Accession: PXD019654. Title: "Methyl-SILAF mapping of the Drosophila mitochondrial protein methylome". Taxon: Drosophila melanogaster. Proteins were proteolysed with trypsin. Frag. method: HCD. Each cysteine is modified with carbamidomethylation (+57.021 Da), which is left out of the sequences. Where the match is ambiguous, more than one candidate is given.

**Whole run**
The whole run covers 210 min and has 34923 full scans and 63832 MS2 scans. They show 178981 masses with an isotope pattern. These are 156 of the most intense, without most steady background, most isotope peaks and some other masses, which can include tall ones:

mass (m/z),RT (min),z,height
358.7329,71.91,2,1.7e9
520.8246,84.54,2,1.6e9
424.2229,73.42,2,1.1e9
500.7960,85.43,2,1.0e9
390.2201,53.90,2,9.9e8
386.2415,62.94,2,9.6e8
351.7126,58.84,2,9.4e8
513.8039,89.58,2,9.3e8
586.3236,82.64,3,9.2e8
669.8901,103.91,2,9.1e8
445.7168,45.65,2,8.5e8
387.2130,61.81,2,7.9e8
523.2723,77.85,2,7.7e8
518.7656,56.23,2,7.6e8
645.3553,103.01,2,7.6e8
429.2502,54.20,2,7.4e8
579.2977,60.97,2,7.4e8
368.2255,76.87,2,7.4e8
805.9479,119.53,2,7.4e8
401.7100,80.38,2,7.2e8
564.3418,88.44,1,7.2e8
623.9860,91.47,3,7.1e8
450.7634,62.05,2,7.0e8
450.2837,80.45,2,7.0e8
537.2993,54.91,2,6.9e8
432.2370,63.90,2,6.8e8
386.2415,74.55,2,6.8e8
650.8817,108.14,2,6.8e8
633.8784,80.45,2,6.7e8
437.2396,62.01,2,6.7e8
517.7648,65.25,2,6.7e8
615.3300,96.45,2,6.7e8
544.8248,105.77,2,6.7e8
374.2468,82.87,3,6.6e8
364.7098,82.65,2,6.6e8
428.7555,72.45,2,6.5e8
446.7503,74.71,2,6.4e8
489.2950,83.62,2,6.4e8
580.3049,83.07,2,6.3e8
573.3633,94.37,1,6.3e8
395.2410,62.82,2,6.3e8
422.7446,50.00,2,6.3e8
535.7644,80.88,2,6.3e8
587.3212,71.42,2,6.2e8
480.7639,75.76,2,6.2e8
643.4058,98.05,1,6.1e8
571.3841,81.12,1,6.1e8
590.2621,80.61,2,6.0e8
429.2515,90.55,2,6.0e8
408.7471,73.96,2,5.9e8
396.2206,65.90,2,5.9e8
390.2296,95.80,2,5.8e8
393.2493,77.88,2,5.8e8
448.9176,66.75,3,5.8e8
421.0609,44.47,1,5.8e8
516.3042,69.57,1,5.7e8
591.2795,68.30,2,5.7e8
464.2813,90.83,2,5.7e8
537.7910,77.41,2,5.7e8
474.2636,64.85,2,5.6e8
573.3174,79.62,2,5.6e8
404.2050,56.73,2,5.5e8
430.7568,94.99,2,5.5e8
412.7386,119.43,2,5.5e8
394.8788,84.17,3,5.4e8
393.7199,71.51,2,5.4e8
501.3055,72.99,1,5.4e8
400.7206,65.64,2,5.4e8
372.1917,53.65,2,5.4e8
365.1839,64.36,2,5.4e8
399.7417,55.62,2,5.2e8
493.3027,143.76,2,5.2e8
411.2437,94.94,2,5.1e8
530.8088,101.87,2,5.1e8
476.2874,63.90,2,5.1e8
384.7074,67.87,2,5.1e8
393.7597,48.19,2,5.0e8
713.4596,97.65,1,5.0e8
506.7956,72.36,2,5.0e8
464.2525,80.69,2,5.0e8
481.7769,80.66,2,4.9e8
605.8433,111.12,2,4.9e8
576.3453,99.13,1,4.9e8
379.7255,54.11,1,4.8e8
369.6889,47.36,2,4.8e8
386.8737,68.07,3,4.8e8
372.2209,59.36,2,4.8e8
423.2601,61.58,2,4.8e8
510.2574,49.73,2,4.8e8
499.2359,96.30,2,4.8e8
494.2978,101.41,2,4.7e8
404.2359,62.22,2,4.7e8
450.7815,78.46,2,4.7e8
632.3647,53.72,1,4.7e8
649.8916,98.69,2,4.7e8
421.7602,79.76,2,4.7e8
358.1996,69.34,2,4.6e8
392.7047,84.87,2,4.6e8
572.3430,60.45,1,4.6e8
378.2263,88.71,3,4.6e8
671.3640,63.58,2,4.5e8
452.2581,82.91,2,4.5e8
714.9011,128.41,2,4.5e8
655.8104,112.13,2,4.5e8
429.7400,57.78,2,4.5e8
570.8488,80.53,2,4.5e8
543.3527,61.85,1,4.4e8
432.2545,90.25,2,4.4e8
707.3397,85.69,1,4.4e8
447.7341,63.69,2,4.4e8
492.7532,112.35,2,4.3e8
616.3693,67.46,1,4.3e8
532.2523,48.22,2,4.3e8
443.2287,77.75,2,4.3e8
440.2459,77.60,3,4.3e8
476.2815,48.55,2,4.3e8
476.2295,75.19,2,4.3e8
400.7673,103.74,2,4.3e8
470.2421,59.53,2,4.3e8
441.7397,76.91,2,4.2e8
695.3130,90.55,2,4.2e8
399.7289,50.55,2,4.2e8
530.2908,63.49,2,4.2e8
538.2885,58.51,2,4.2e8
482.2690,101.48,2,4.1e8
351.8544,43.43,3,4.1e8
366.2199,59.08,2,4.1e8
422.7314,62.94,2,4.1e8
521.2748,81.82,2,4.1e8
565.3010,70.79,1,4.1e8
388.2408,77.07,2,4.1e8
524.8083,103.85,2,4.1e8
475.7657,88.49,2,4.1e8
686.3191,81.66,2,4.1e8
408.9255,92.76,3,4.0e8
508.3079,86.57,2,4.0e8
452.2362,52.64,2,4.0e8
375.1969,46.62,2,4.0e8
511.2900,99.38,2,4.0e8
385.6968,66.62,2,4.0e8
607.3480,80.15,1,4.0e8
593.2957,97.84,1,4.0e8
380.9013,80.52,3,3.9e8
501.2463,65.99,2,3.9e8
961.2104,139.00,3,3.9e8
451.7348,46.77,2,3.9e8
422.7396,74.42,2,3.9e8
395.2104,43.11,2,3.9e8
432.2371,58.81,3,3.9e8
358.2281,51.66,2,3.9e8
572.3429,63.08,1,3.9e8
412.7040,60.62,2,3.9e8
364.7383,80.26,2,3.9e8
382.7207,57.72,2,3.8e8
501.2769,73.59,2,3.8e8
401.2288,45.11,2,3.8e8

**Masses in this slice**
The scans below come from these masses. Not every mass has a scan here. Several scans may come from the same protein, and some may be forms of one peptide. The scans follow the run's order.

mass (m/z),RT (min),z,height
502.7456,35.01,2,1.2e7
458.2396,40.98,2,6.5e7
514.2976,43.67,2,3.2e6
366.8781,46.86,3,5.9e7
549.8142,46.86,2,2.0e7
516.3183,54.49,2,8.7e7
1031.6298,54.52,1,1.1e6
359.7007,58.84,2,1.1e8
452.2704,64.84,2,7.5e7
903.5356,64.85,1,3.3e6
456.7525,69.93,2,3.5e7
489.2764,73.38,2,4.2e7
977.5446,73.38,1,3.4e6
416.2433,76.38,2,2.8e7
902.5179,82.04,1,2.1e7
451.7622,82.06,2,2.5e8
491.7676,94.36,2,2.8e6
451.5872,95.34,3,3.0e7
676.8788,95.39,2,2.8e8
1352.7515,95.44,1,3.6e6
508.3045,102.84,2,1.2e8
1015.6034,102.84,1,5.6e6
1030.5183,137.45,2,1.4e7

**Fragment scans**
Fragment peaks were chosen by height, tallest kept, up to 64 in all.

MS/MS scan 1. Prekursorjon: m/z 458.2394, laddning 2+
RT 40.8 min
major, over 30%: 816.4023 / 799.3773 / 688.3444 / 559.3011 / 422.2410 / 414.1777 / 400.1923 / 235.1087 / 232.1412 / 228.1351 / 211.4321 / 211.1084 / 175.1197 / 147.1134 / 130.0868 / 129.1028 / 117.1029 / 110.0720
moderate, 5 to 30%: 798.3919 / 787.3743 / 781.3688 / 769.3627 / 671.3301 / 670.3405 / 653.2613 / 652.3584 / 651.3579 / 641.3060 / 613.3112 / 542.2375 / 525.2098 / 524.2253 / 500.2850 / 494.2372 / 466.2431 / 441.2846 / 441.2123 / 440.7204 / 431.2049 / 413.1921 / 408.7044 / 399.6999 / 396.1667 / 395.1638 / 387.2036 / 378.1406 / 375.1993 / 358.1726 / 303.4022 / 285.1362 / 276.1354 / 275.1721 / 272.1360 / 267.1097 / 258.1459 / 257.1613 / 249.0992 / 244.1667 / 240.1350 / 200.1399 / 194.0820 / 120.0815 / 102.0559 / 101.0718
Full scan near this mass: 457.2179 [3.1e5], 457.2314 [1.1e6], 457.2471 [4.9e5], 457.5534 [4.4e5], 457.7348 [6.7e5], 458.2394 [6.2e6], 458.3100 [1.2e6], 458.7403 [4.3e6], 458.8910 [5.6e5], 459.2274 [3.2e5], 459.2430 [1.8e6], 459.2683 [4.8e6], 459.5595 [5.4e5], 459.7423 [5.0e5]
Possible sequences:
1. VQEHFQK, probability 0.99
Source protein: Cytochrome c oxidase subunit 7A, mitochondrial (COX7A, Q9VHS2)
Assigned peaks:
y1: 147.1134
y2: 275.1721
y3: 422.2410
y4: 559.3011
y5: 688.3444
y6: 816.4023
y6 2+: 408.7044
b2: 228.1351
b4: 494.2372
b5: 641.3060
b6: 769.3627
y1-H2O: 129.1028
y1-NH3: 130.0868
y2-H2O: 257.1613
y2-NH3: 258.1459
y6-H2O: 798.3919
y6-NH3: 799.3773
y6-H2O 2+: 399.6999
y6-NH3 2+: 400.1923
b2-NH3: 211.1084
a2: 200.1399
a4: 466.2431
a5: 613.3112
int EH-H2O: 249.0992
int EH: 267.1097
int FQ: 276.1354
int HF: 285.1362
int EHF-H2O: 396.1667
int HFQ: 413.1921
int EHF: 414.1777
int QEHF: 542.2375
immonium Q: 101.0718
immonium E: 102.0559
immonium H: 110.0720
immonium F: 120.0815

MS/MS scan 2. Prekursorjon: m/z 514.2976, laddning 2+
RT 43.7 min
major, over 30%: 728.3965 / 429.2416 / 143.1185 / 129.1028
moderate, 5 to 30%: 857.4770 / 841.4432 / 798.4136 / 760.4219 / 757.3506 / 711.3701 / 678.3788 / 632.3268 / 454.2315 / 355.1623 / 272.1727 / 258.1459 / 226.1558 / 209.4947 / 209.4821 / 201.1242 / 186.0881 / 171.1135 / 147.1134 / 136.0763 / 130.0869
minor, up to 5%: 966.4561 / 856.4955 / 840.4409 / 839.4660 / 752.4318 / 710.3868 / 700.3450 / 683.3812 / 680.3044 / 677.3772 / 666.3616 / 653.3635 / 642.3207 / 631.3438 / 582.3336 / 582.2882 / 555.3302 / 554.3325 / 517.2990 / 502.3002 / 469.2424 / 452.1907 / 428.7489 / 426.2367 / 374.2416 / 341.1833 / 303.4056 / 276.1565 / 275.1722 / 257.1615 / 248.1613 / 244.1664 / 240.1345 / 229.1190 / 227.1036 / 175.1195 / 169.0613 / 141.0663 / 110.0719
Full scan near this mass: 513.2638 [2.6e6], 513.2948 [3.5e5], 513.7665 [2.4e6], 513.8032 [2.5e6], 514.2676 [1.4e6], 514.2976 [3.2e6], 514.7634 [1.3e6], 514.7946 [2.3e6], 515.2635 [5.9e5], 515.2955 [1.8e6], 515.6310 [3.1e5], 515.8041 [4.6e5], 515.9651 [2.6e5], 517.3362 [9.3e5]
Possible sequences:
1. AVPKDQIEK, probability 0.99
Source protein: Cytochrome c oxidase subunit 7A, mitochondrial (COX7A, Q9VHS2)
Assigned peaks:
y1: 147.1134
y2: 276.1565
y4: 517.2990
y5: 632.3268
y6: 760.4219
y7: 857.4770
y7 2+: 429.2416
b2: 171.1135
b7: 752.4318
y1-H2O: 129.1028
y1-NH3: 130.0869
y2-H2O: 258.1459
y7-H2O: 839.4660
a2: 143.1185
int PKD: 341.1833
int PKDQ: 469.2424
int PKDQIE: 711.3701

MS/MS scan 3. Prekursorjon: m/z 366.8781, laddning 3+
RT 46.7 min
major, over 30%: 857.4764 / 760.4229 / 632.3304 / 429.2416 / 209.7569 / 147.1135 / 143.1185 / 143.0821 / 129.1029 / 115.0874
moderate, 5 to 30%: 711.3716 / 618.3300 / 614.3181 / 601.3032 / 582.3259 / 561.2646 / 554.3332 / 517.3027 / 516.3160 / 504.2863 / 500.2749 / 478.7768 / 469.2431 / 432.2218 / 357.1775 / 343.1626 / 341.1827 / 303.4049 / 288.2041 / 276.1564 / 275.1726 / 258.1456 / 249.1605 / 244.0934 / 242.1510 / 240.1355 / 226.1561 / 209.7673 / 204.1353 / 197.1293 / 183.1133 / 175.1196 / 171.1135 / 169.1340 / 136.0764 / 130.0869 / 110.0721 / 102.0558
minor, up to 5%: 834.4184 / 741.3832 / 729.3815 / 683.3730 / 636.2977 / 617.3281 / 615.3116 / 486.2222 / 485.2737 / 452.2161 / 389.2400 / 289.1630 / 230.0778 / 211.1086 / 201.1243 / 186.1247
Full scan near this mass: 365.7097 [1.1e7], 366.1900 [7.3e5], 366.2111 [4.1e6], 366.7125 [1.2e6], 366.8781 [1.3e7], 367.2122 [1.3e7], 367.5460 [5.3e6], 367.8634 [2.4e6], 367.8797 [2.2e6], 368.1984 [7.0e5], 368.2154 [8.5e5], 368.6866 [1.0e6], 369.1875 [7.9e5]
Compared with scan 2, the neutral mass is about 71.03 Da heavier. The peaks in common include that scan's y1, y2, y4, y5, y6, y7 and y7 2+. Shifted by that mass: scan 2's b2 to 242.1510 (b3 here).
Possible sequences:
1. AAVPKDQIEK, probability 0.99
Source protein: Cytochrome c oxidase subunit 7A, mitochondrial (COX7A, Q9VHS2)
Assigned peaks:
y1: 147.1135
y2: 276.1564
y3: 389.2400
y4: 517.3027
y5: 632.3304
y6: 760.4229
y7: 857.4764
y7 2+: 429.2416
y8 2+: 478.7768
b2: 143.0821
b3: 242.1510
b6: 582.3259
y1-H2O: 129.1029
y1-NH3: 130.0869
y2-H2O: 258.1456
y4-NH3: 500.2749
y5-H2O: 614.3181
a2: 115.0874
a6: 554.3332
int AV-CO: 143.1185
int VP-CO: 169.1340
int AV: 171.1135
int VP: 197.1293
int PK: 226.1561
int DQ: 244.0934
int PKD: 341.1827
int DQI: 357.1775
int PKDQ: 469.2431
int KDQI: 485.2737
int DQIE: 486.2222
int PKDQIE: 711.3716
immonium E: 102.0558

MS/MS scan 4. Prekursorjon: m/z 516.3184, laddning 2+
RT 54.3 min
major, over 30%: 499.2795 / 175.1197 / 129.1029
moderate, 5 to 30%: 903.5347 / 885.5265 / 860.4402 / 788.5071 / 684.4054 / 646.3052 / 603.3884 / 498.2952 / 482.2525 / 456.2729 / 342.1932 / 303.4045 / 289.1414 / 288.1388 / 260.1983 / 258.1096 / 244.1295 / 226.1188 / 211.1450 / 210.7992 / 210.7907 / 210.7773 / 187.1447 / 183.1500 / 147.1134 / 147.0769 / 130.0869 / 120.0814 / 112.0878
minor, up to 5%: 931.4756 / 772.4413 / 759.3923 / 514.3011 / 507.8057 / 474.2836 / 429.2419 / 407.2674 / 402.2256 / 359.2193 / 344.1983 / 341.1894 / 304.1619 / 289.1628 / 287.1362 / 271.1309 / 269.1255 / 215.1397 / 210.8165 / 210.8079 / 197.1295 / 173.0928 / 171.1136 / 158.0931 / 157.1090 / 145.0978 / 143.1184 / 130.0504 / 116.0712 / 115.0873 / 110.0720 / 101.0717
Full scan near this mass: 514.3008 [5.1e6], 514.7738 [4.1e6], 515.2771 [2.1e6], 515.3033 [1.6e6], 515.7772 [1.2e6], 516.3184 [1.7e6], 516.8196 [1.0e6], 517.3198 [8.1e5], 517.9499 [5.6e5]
Possible sequences:
1. KDGKPVFLK, probability 0.99
Source protein: Cytochrome c oxidase subunit 7A, mitochondrial (COX7A, Q9VHS2)
Assigned peaks:
y1: 147.1134
y2: 260.1983
y3: 407.2674
y5: 603.3884
y7: 788.5071
y8: 903.5347
b2: 244.1295
b7: 772.4413
b8: 885.5265
y1-H2O: 129.1029
y1-NH3: 130.0869
b2-H2O: 226.1188
p-NH3 2+: 507.8057
immonium F: 120.0814

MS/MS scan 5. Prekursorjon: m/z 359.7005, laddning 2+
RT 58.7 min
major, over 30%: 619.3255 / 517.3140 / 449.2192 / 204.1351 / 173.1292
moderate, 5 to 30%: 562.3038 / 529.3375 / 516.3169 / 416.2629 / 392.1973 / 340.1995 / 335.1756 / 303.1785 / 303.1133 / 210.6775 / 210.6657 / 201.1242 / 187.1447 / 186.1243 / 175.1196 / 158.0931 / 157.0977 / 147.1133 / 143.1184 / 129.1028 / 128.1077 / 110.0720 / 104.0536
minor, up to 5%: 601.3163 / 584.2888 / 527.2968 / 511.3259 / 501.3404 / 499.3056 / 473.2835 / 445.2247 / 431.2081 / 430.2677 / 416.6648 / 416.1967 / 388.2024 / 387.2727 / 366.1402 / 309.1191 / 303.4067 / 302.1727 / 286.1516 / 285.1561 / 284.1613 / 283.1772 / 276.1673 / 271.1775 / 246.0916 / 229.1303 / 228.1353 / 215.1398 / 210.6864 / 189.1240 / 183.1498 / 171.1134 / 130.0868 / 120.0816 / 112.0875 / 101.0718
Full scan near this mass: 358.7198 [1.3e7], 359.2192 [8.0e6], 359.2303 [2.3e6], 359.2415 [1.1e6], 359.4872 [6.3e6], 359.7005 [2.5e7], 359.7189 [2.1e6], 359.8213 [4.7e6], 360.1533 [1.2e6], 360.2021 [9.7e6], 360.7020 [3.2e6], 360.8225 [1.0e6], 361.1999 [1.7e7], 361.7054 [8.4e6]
Possible sequences:
1. VGIGGMGK, probability 0.99
Source protein: Cytochrome c oxidase subunit 7A, mitochondrial (COX7A, Q9VHS2)
Assigned peaks:
y1: 147.1133
y2: 204.1351
y3: 335.1756
y4: 392.1973
y5: 449.2192
y6: 562.3038
y7: 619.3255
b2: 157.0977
y1-NH3: 130.0868
y2-H2O: 186.1243
a2: 129.1028
int GI-CO: 143.1184
int GI: 171.1134
int GIG: 228.1353
int GGM: 246.0916
int GIGG: 285.1561
int GGMG: 303.1133
immonium M: 104.0536

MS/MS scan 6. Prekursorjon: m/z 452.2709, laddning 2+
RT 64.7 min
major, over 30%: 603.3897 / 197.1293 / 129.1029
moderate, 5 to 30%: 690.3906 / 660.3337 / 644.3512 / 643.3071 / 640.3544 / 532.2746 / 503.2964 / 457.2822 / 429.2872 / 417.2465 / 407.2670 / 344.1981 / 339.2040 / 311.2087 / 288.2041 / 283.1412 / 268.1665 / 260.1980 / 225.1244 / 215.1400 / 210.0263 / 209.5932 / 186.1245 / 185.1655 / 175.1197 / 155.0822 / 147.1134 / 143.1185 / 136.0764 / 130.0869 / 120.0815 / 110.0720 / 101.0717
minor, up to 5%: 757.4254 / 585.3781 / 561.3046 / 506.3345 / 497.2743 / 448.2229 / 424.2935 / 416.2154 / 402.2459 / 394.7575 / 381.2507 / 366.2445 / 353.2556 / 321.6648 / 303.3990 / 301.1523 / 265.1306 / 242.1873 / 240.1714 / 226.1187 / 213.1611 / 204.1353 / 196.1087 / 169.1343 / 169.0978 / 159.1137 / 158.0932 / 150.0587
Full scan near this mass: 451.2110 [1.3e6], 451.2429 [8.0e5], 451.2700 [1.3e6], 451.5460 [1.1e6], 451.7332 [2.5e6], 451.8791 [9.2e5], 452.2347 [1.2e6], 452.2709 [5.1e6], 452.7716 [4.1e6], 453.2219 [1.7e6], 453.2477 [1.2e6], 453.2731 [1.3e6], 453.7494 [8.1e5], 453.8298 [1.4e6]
Against scan 4, the neutral mass is about 128.10 Da lighter. Shared peaks include scan 4's y1, y2, y3 and y5. Moved by the same mass: scan 4's b8 to 757.4254 (b7 here).
Possible sequences:
1. DGKPVFLK, probability 0.99
Source protein: Cytochrome c oxidase subunit 7A, mitochondrial (COX7A, Q9VHS2)
Assigned peaks:
y1: 147.1134
y2: 260.1980
y3: 407.2670
y4: 506.3345
y5: 603.3897
y6 2+: 366.2445
y7 2+: 394.7575
b3: 301.1523
b5: 497.2743
b7: 757.4254
y1-H2O: 129.1029
y1-NH3: 130.0869
y2-H2O: 242.1873
b3-H2O: 283.1412
int PVF: 344.1981
int PVFL: 457.2822
immonium F: 120.0815

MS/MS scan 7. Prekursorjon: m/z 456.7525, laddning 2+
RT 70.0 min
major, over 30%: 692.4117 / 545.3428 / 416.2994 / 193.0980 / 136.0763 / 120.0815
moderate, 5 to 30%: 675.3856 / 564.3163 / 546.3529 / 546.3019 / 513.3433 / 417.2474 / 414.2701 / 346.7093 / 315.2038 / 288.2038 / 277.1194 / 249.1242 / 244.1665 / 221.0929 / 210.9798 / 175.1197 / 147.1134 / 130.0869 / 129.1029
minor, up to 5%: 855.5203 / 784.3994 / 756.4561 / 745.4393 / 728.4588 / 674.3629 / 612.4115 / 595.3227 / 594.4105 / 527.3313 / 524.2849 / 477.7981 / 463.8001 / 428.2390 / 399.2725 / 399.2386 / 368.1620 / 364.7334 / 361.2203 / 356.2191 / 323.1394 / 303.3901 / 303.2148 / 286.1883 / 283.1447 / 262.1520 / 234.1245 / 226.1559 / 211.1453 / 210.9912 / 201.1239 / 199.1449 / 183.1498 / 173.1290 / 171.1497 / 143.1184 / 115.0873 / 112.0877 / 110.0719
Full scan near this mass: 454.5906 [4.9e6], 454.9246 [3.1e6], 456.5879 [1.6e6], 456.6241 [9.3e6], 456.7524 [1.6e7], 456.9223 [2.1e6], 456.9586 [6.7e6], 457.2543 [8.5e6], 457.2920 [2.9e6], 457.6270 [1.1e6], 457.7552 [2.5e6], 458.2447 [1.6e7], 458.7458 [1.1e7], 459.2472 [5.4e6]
Possible sequences:
1. GYFEIRK, probability 0.99
Source protein: Cytochrome c oxidase subunit 7A, mitochondrial (COX7A, Q9VHS2)
Assigned peaks:
y1: 147.1134
y2: 303.2148
y3: 416.2994
y4: 545.3428
y5: 692.4117
y5 2+: 346.7093
y6 2+: 428.2390
b2: 221.0929
b3: 368.1620
y1-H2O: 129.1029
y1-NH3: 130.0869
y2-NH3: 286.1883
y3-NH3: 399.2725
y4-H2O: 527.3313
y5-NH3: 675.3856
a2: 193.0980
int FE-CO: 249.1242
int FE: 277.1194
int EIR: 399.2386
int FEIR: 546.3019
immonium R-NH3: 112.0877
immonium F: 120.0815
immonium Y: 136.0763
Apparently also in the isolation window: NFRKPLVVVAPK (3+), giving y2 244.1665, y3 315.2038, y4 414.2701, y5 513.3433, y6 612.4115, b6 756.4561, b7 855.5203

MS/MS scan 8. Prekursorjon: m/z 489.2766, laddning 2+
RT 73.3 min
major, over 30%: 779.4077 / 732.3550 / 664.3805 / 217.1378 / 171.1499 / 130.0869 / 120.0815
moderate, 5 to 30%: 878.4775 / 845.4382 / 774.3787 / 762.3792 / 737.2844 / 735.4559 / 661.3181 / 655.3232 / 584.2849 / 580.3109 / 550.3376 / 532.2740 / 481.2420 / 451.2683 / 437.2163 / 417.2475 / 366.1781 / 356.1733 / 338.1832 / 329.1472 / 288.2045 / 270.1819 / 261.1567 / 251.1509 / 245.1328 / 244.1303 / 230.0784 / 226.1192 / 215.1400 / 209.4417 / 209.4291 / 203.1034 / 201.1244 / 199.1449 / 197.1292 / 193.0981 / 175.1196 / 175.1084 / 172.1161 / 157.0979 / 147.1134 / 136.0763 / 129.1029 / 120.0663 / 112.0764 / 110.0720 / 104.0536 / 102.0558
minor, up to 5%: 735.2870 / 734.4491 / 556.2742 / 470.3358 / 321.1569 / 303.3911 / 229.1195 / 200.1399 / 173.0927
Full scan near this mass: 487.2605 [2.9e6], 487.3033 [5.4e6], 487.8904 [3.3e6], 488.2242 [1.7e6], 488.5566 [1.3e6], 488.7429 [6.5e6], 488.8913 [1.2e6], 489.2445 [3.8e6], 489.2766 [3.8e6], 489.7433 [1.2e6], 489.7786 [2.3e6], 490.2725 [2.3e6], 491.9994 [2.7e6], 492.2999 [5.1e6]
Possible sequences:
1. VVDNVLYR, probability 0.99
Source protein: Cytochrome c oxidase subunit 7A, mitochondrial (COX7A, Q9VHS2)
Assigned peaks:
y1: 175.1196
y2: 338.1832
y3: 451.2683
y4: 550.3376
y5: 664.3805
y6: 779.4077
y7: 878.4775
b2: 199.1449
y2-NH3: 321.1569
y6-NH3: 762.3792
a2: 171.1499
int VDN: 329.1472
immonium Y: 136.0763

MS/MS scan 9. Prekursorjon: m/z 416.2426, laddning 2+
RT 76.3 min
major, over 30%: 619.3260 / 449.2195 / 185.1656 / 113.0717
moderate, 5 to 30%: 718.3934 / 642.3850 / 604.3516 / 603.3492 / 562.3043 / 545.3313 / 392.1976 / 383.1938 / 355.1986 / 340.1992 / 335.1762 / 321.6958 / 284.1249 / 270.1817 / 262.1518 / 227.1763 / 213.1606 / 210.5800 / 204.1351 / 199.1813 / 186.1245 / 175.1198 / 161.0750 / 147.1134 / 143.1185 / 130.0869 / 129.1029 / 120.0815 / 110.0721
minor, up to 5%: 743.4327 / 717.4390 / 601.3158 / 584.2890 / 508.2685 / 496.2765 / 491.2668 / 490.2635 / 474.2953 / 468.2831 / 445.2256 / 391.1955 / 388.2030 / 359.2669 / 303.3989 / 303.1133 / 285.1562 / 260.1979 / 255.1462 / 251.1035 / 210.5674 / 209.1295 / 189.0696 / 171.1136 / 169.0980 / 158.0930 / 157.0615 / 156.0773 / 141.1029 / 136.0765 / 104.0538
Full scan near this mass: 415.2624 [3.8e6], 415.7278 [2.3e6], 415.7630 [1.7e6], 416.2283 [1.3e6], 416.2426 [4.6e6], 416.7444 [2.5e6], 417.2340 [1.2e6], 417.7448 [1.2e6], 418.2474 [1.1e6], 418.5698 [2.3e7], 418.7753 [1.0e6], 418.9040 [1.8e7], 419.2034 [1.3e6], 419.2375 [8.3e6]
Compared with scan 5, this peptide measures about 113.08 Da heavier. The peaks in common include scan 5's y1, y2, y3, y4, y5, y6 and y7. Moved by the same mass: that scan's b2 to 270.1817 (b3 here).
Possible sequences:
1. LVGIGGMGK, probability 0.99
Source protein: Cytochrome c oxidase subunit 7A, mitochondrial (COX7A, Q9VHS2)
Assigned peaks:
y1: 147.1134
y2: 204.1351
y3: 335.1762
y4: 392.1976
y5: 449.2195
y6: 562.3043
y7: 619.3260
y8: 718.3934
b2: 213.1606
b3: 270.1817
y1-H2O: 129.1029
y1-NH3: 130.0869
y2-H2O: 186.1245
a2: 185.1656
int GI-CO: 143.1185
int GM-CO: 161.0750
int GI: 171.1136
int GM: 189.0696
int GIGG: 285.1562
int GGMG: 303.1133
immonium M: 104.0538

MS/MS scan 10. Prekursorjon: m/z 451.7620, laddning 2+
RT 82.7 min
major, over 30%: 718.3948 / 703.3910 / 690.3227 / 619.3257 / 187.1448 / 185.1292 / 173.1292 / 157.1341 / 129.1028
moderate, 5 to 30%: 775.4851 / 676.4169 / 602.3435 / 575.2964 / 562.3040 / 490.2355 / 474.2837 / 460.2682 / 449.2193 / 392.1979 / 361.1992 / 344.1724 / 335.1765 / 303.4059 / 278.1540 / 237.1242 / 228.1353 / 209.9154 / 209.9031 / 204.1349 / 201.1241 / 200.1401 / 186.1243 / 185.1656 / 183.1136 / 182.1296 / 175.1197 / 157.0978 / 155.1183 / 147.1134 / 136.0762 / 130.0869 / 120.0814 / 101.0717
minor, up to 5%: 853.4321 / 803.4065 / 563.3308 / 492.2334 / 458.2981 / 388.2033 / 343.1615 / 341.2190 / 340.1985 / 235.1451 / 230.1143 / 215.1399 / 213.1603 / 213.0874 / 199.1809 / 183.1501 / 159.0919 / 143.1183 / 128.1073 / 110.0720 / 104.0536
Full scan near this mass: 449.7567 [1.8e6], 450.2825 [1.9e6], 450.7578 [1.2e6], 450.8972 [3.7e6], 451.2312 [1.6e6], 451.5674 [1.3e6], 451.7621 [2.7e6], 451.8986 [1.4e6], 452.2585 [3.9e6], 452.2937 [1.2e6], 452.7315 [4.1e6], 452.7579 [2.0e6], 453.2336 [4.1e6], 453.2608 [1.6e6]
Relative to scan 9, this peptide measures about 71.04 Da heavier. Recurring here: scan 9's y1, y2, y3, y4, y5, y6, y7 and y8. Moved by the same mass: scan 9's b3 to 341.2190 (b4 here).
Possible sequences:
1. ALVGIGGMGK, probability 0.99
Source protein: Cytochrome c oxidase subunit 7A, mitochondrial (COX7A, Q9VHS2)
Assigned peaks:
y1: 147.1134
y2: 204.1349
y3: 335.1765
y4: 392.1979
y5: 449.2193
y6: 562.3040
y7: 619.3257
y8: 718.3948
b2: 185.1292
b4: 341.2190
y1-H2O: 129.1028
y1-NH3: 130.0869
y2-H2O: 186.1243
a2: 157.1341
int GIG: 228.1353
immonium M: 104.0536

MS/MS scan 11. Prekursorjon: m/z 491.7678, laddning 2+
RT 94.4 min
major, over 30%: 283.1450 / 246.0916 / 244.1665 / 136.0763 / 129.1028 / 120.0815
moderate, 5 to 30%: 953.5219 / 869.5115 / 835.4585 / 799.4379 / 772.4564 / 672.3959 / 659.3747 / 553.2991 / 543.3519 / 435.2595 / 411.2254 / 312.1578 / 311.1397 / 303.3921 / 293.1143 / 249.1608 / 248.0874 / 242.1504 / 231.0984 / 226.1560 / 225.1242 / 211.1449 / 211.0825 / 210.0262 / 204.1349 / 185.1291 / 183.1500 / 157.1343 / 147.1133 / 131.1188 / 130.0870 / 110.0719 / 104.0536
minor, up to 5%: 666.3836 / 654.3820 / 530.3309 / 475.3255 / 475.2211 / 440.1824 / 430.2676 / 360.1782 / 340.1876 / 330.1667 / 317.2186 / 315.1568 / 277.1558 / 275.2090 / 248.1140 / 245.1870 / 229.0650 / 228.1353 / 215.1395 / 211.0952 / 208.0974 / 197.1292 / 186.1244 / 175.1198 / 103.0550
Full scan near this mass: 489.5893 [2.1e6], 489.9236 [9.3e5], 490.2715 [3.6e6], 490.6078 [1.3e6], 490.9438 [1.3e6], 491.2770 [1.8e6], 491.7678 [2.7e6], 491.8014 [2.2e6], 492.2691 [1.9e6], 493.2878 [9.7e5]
Possible sequences:
1. FYELSVPK, probability 0.99
Source protein: Cytochrome c oxidase subunit 7A, mitochondrial (COX7A, Q9VHS2)
Assigned peaks:
y1: 147.1133
y2: 244.1665
y4: 430.2676
y5: 543.3519
y6: 672.3959
y7: 835.4585
b2: 311.1397
b3: 440.1824
y1-H2O: 129.1028
y1-NH3: 130.0870
y2-H2O: 226.1560
y6-H2O: 654.3820
a2: 283.1450
int VP: 197.1292
int YE: 293.1143
int ELS-H2O: 312.1578
int ELS: 330.1667
immonium F: 120.0815
immonium Y: 136.0763

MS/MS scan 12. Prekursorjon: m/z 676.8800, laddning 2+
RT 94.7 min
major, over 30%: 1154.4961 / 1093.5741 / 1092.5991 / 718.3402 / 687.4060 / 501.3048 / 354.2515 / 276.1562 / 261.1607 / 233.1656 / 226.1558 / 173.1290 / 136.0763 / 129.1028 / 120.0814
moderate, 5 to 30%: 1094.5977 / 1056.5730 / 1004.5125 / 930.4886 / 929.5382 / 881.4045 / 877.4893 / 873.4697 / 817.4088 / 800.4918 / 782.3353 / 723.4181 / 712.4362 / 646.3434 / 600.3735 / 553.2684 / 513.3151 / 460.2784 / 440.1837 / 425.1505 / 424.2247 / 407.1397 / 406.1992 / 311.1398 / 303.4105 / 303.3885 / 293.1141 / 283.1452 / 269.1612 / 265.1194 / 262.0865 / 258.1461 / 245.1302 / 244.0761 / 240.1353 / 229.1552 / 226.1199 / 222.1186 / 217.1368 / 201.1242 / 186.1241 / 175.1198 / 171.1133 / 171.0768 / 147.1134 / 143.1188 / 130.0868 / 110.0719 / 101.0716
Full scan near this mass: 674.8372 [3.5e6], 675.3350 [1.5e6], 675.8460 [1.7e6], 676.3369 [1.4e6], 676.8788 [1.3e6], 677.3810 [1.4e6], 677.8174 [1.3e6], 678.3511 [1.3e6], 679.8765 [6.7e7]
Possible sequences:
1. LFYELSVPKKE, probability 0.99
Source protein: Cytochrome c oxidase subunit 7A, mitochondrial (COX7A, Q9VHS2)
Assigned peaks:
y2: 276.1562
y4: 501.3048
y5: 600.3735
y6: 687.4060
y7: 800.4918
y8: 929.5382
y9: 1092.5991
b2: 261.1607
b3: 424.2247
b4: 553.2684
y2-H2O: 258.1461
a2: 233.1656
int LS-CO: 173.1290
int LS: 201.1242
int PK: 226.1558
int YE-CO: 265.1194
int FY-CO: 283.1452
int YE: 293.1141
int FY: 311.1398
int PKK: 354.2515
int YEL: 406.1992
int FYE: 440.1837
immonium F: 120.0814
immonium Y: 136.0763

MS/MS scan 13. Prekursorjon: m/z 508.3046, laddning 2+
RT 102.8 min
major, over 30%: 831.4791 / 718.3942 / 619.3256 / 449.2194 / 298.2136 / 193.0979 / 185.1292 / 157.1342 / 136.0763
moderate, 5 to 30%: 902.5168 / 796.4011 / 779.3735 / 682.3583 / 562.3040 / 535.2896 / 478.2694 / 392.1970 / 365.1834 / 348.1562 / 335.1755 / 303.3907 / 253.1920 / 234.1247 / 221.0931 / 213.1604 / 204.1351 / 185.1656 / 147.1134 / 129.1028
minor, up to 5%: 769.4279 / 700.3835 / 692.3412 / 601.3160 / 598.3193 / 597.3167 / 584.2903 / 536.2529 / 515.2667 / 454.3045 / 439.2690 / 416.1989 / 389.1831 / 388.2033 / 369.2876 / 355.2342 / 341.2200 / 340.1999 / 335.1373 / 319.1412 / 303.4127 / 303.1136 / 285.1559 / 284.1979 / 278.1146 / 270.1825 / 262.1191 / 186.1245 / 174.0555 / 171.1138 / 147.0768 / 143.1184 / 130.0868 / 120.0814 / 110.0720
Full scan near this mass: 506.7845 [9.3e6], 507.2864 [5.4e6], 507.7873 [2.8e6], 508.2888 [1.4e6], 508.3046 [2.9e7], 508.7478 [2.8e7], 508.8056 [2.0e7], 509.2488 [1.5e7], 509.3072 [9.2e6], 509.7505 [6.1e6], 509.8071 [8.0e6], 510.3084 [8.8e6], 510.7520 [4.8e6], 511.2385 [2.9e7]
Relative to scan 10, the neutral mass is about 113.09 Da heavier. Recurring here: that scan's y1, y2, y3, y4, y5, y6, y7 and y8. Shifted by that mass: that scan's b2 to 298.2136 (b3 here), b4 to 454.3045 (b5 here).
Possible sequences:
1. LALVGIGGMGK, probability 0.99
Source protein: Cytochrome c oxidase subunit 7A, mitochondrial (COX7A, Q9VHS2)
Assigned peaks:
y1: 147.1134
y2: 204.1351
y3: 335.1755
y4: 392.1970
y5: 449.2194
y6: 562.3040
y7: 619.3256
y8: 718.3942
y9: 831.4791
y10: 902.5168
b2: 185.1292
b3: 298.2136
b5: 454.3045
y1-H2O: 129.1028
y1-NH3: 130.0868
y2-H2O: 186.1245
a2: 157.1342
int GI-CO: 143.1184
int GI: 171.1138
int LV-CO: 185.1656
int LV: 213.1604
int LVG: 270.1825
int ALV: 284.1979
int GIGG: 285.1559
int GGMG: 303.1136
int ALVG: 341.2200

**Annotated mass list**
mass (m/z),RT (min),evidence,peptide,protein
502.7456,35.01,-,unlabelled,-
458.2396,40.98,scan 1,VQEHFQK,COX7A
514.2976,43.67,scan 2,AVPKDQIEK,COX7A
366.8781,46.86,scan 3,AAVPKDQIEK,COX7A
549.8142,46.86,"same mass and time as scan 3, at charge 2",AAVPKDQIEK,COX7A
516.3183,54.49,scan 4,KDGKPVFLK,COX7A
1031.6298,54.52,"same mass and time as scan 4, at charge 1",KDGKPVFLK,COX7A
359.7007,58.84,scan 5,VGIGGMGK,COX7A
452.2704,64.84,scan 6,DGKPVFLK,COX7A
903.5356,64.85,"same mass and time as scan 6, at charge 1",DGKPVFLK,COX7A
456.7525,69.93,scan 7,GYFEIRK,COX7A
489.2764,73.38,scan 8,VVDNVLYR,COX7A
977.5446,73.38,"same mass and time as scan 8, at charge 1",VVDNVLYR,COX7A
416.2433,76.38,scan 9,LVGIGGMGK,COX7A
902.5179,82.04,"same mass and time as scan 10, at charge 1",ALVGIGGMGK,COX7A
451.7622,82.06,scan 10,ALVGIGGMGK,COX7A
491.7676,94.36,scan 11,FYELSVPK,COX7A
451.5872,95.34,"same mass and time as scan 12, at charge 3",LFYELSVPKKE,COX7A
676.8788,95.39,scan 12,LFYELSVPKKE,COX7A
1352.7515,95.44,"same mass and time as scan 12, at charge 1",LFYELSVPKKE,COX7A
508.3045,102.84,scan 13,LALVGIGGMGK,COX7A
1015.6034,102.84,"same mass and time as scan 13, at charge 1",LALVGIGGMGK,COX7A
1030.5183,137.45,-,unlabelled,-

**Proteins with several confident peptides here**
- Scans 1, 2, 3, 4, 5, 6, 7, 8, 9, 10, 11, 12 and 13: 13 peptides of Cytochrome c oxidase subunit 7A, mitochondrial (COX7A, Q9VHS2). These scans cover residues 21-53, 56-63 and 68-89 of its 89 residues.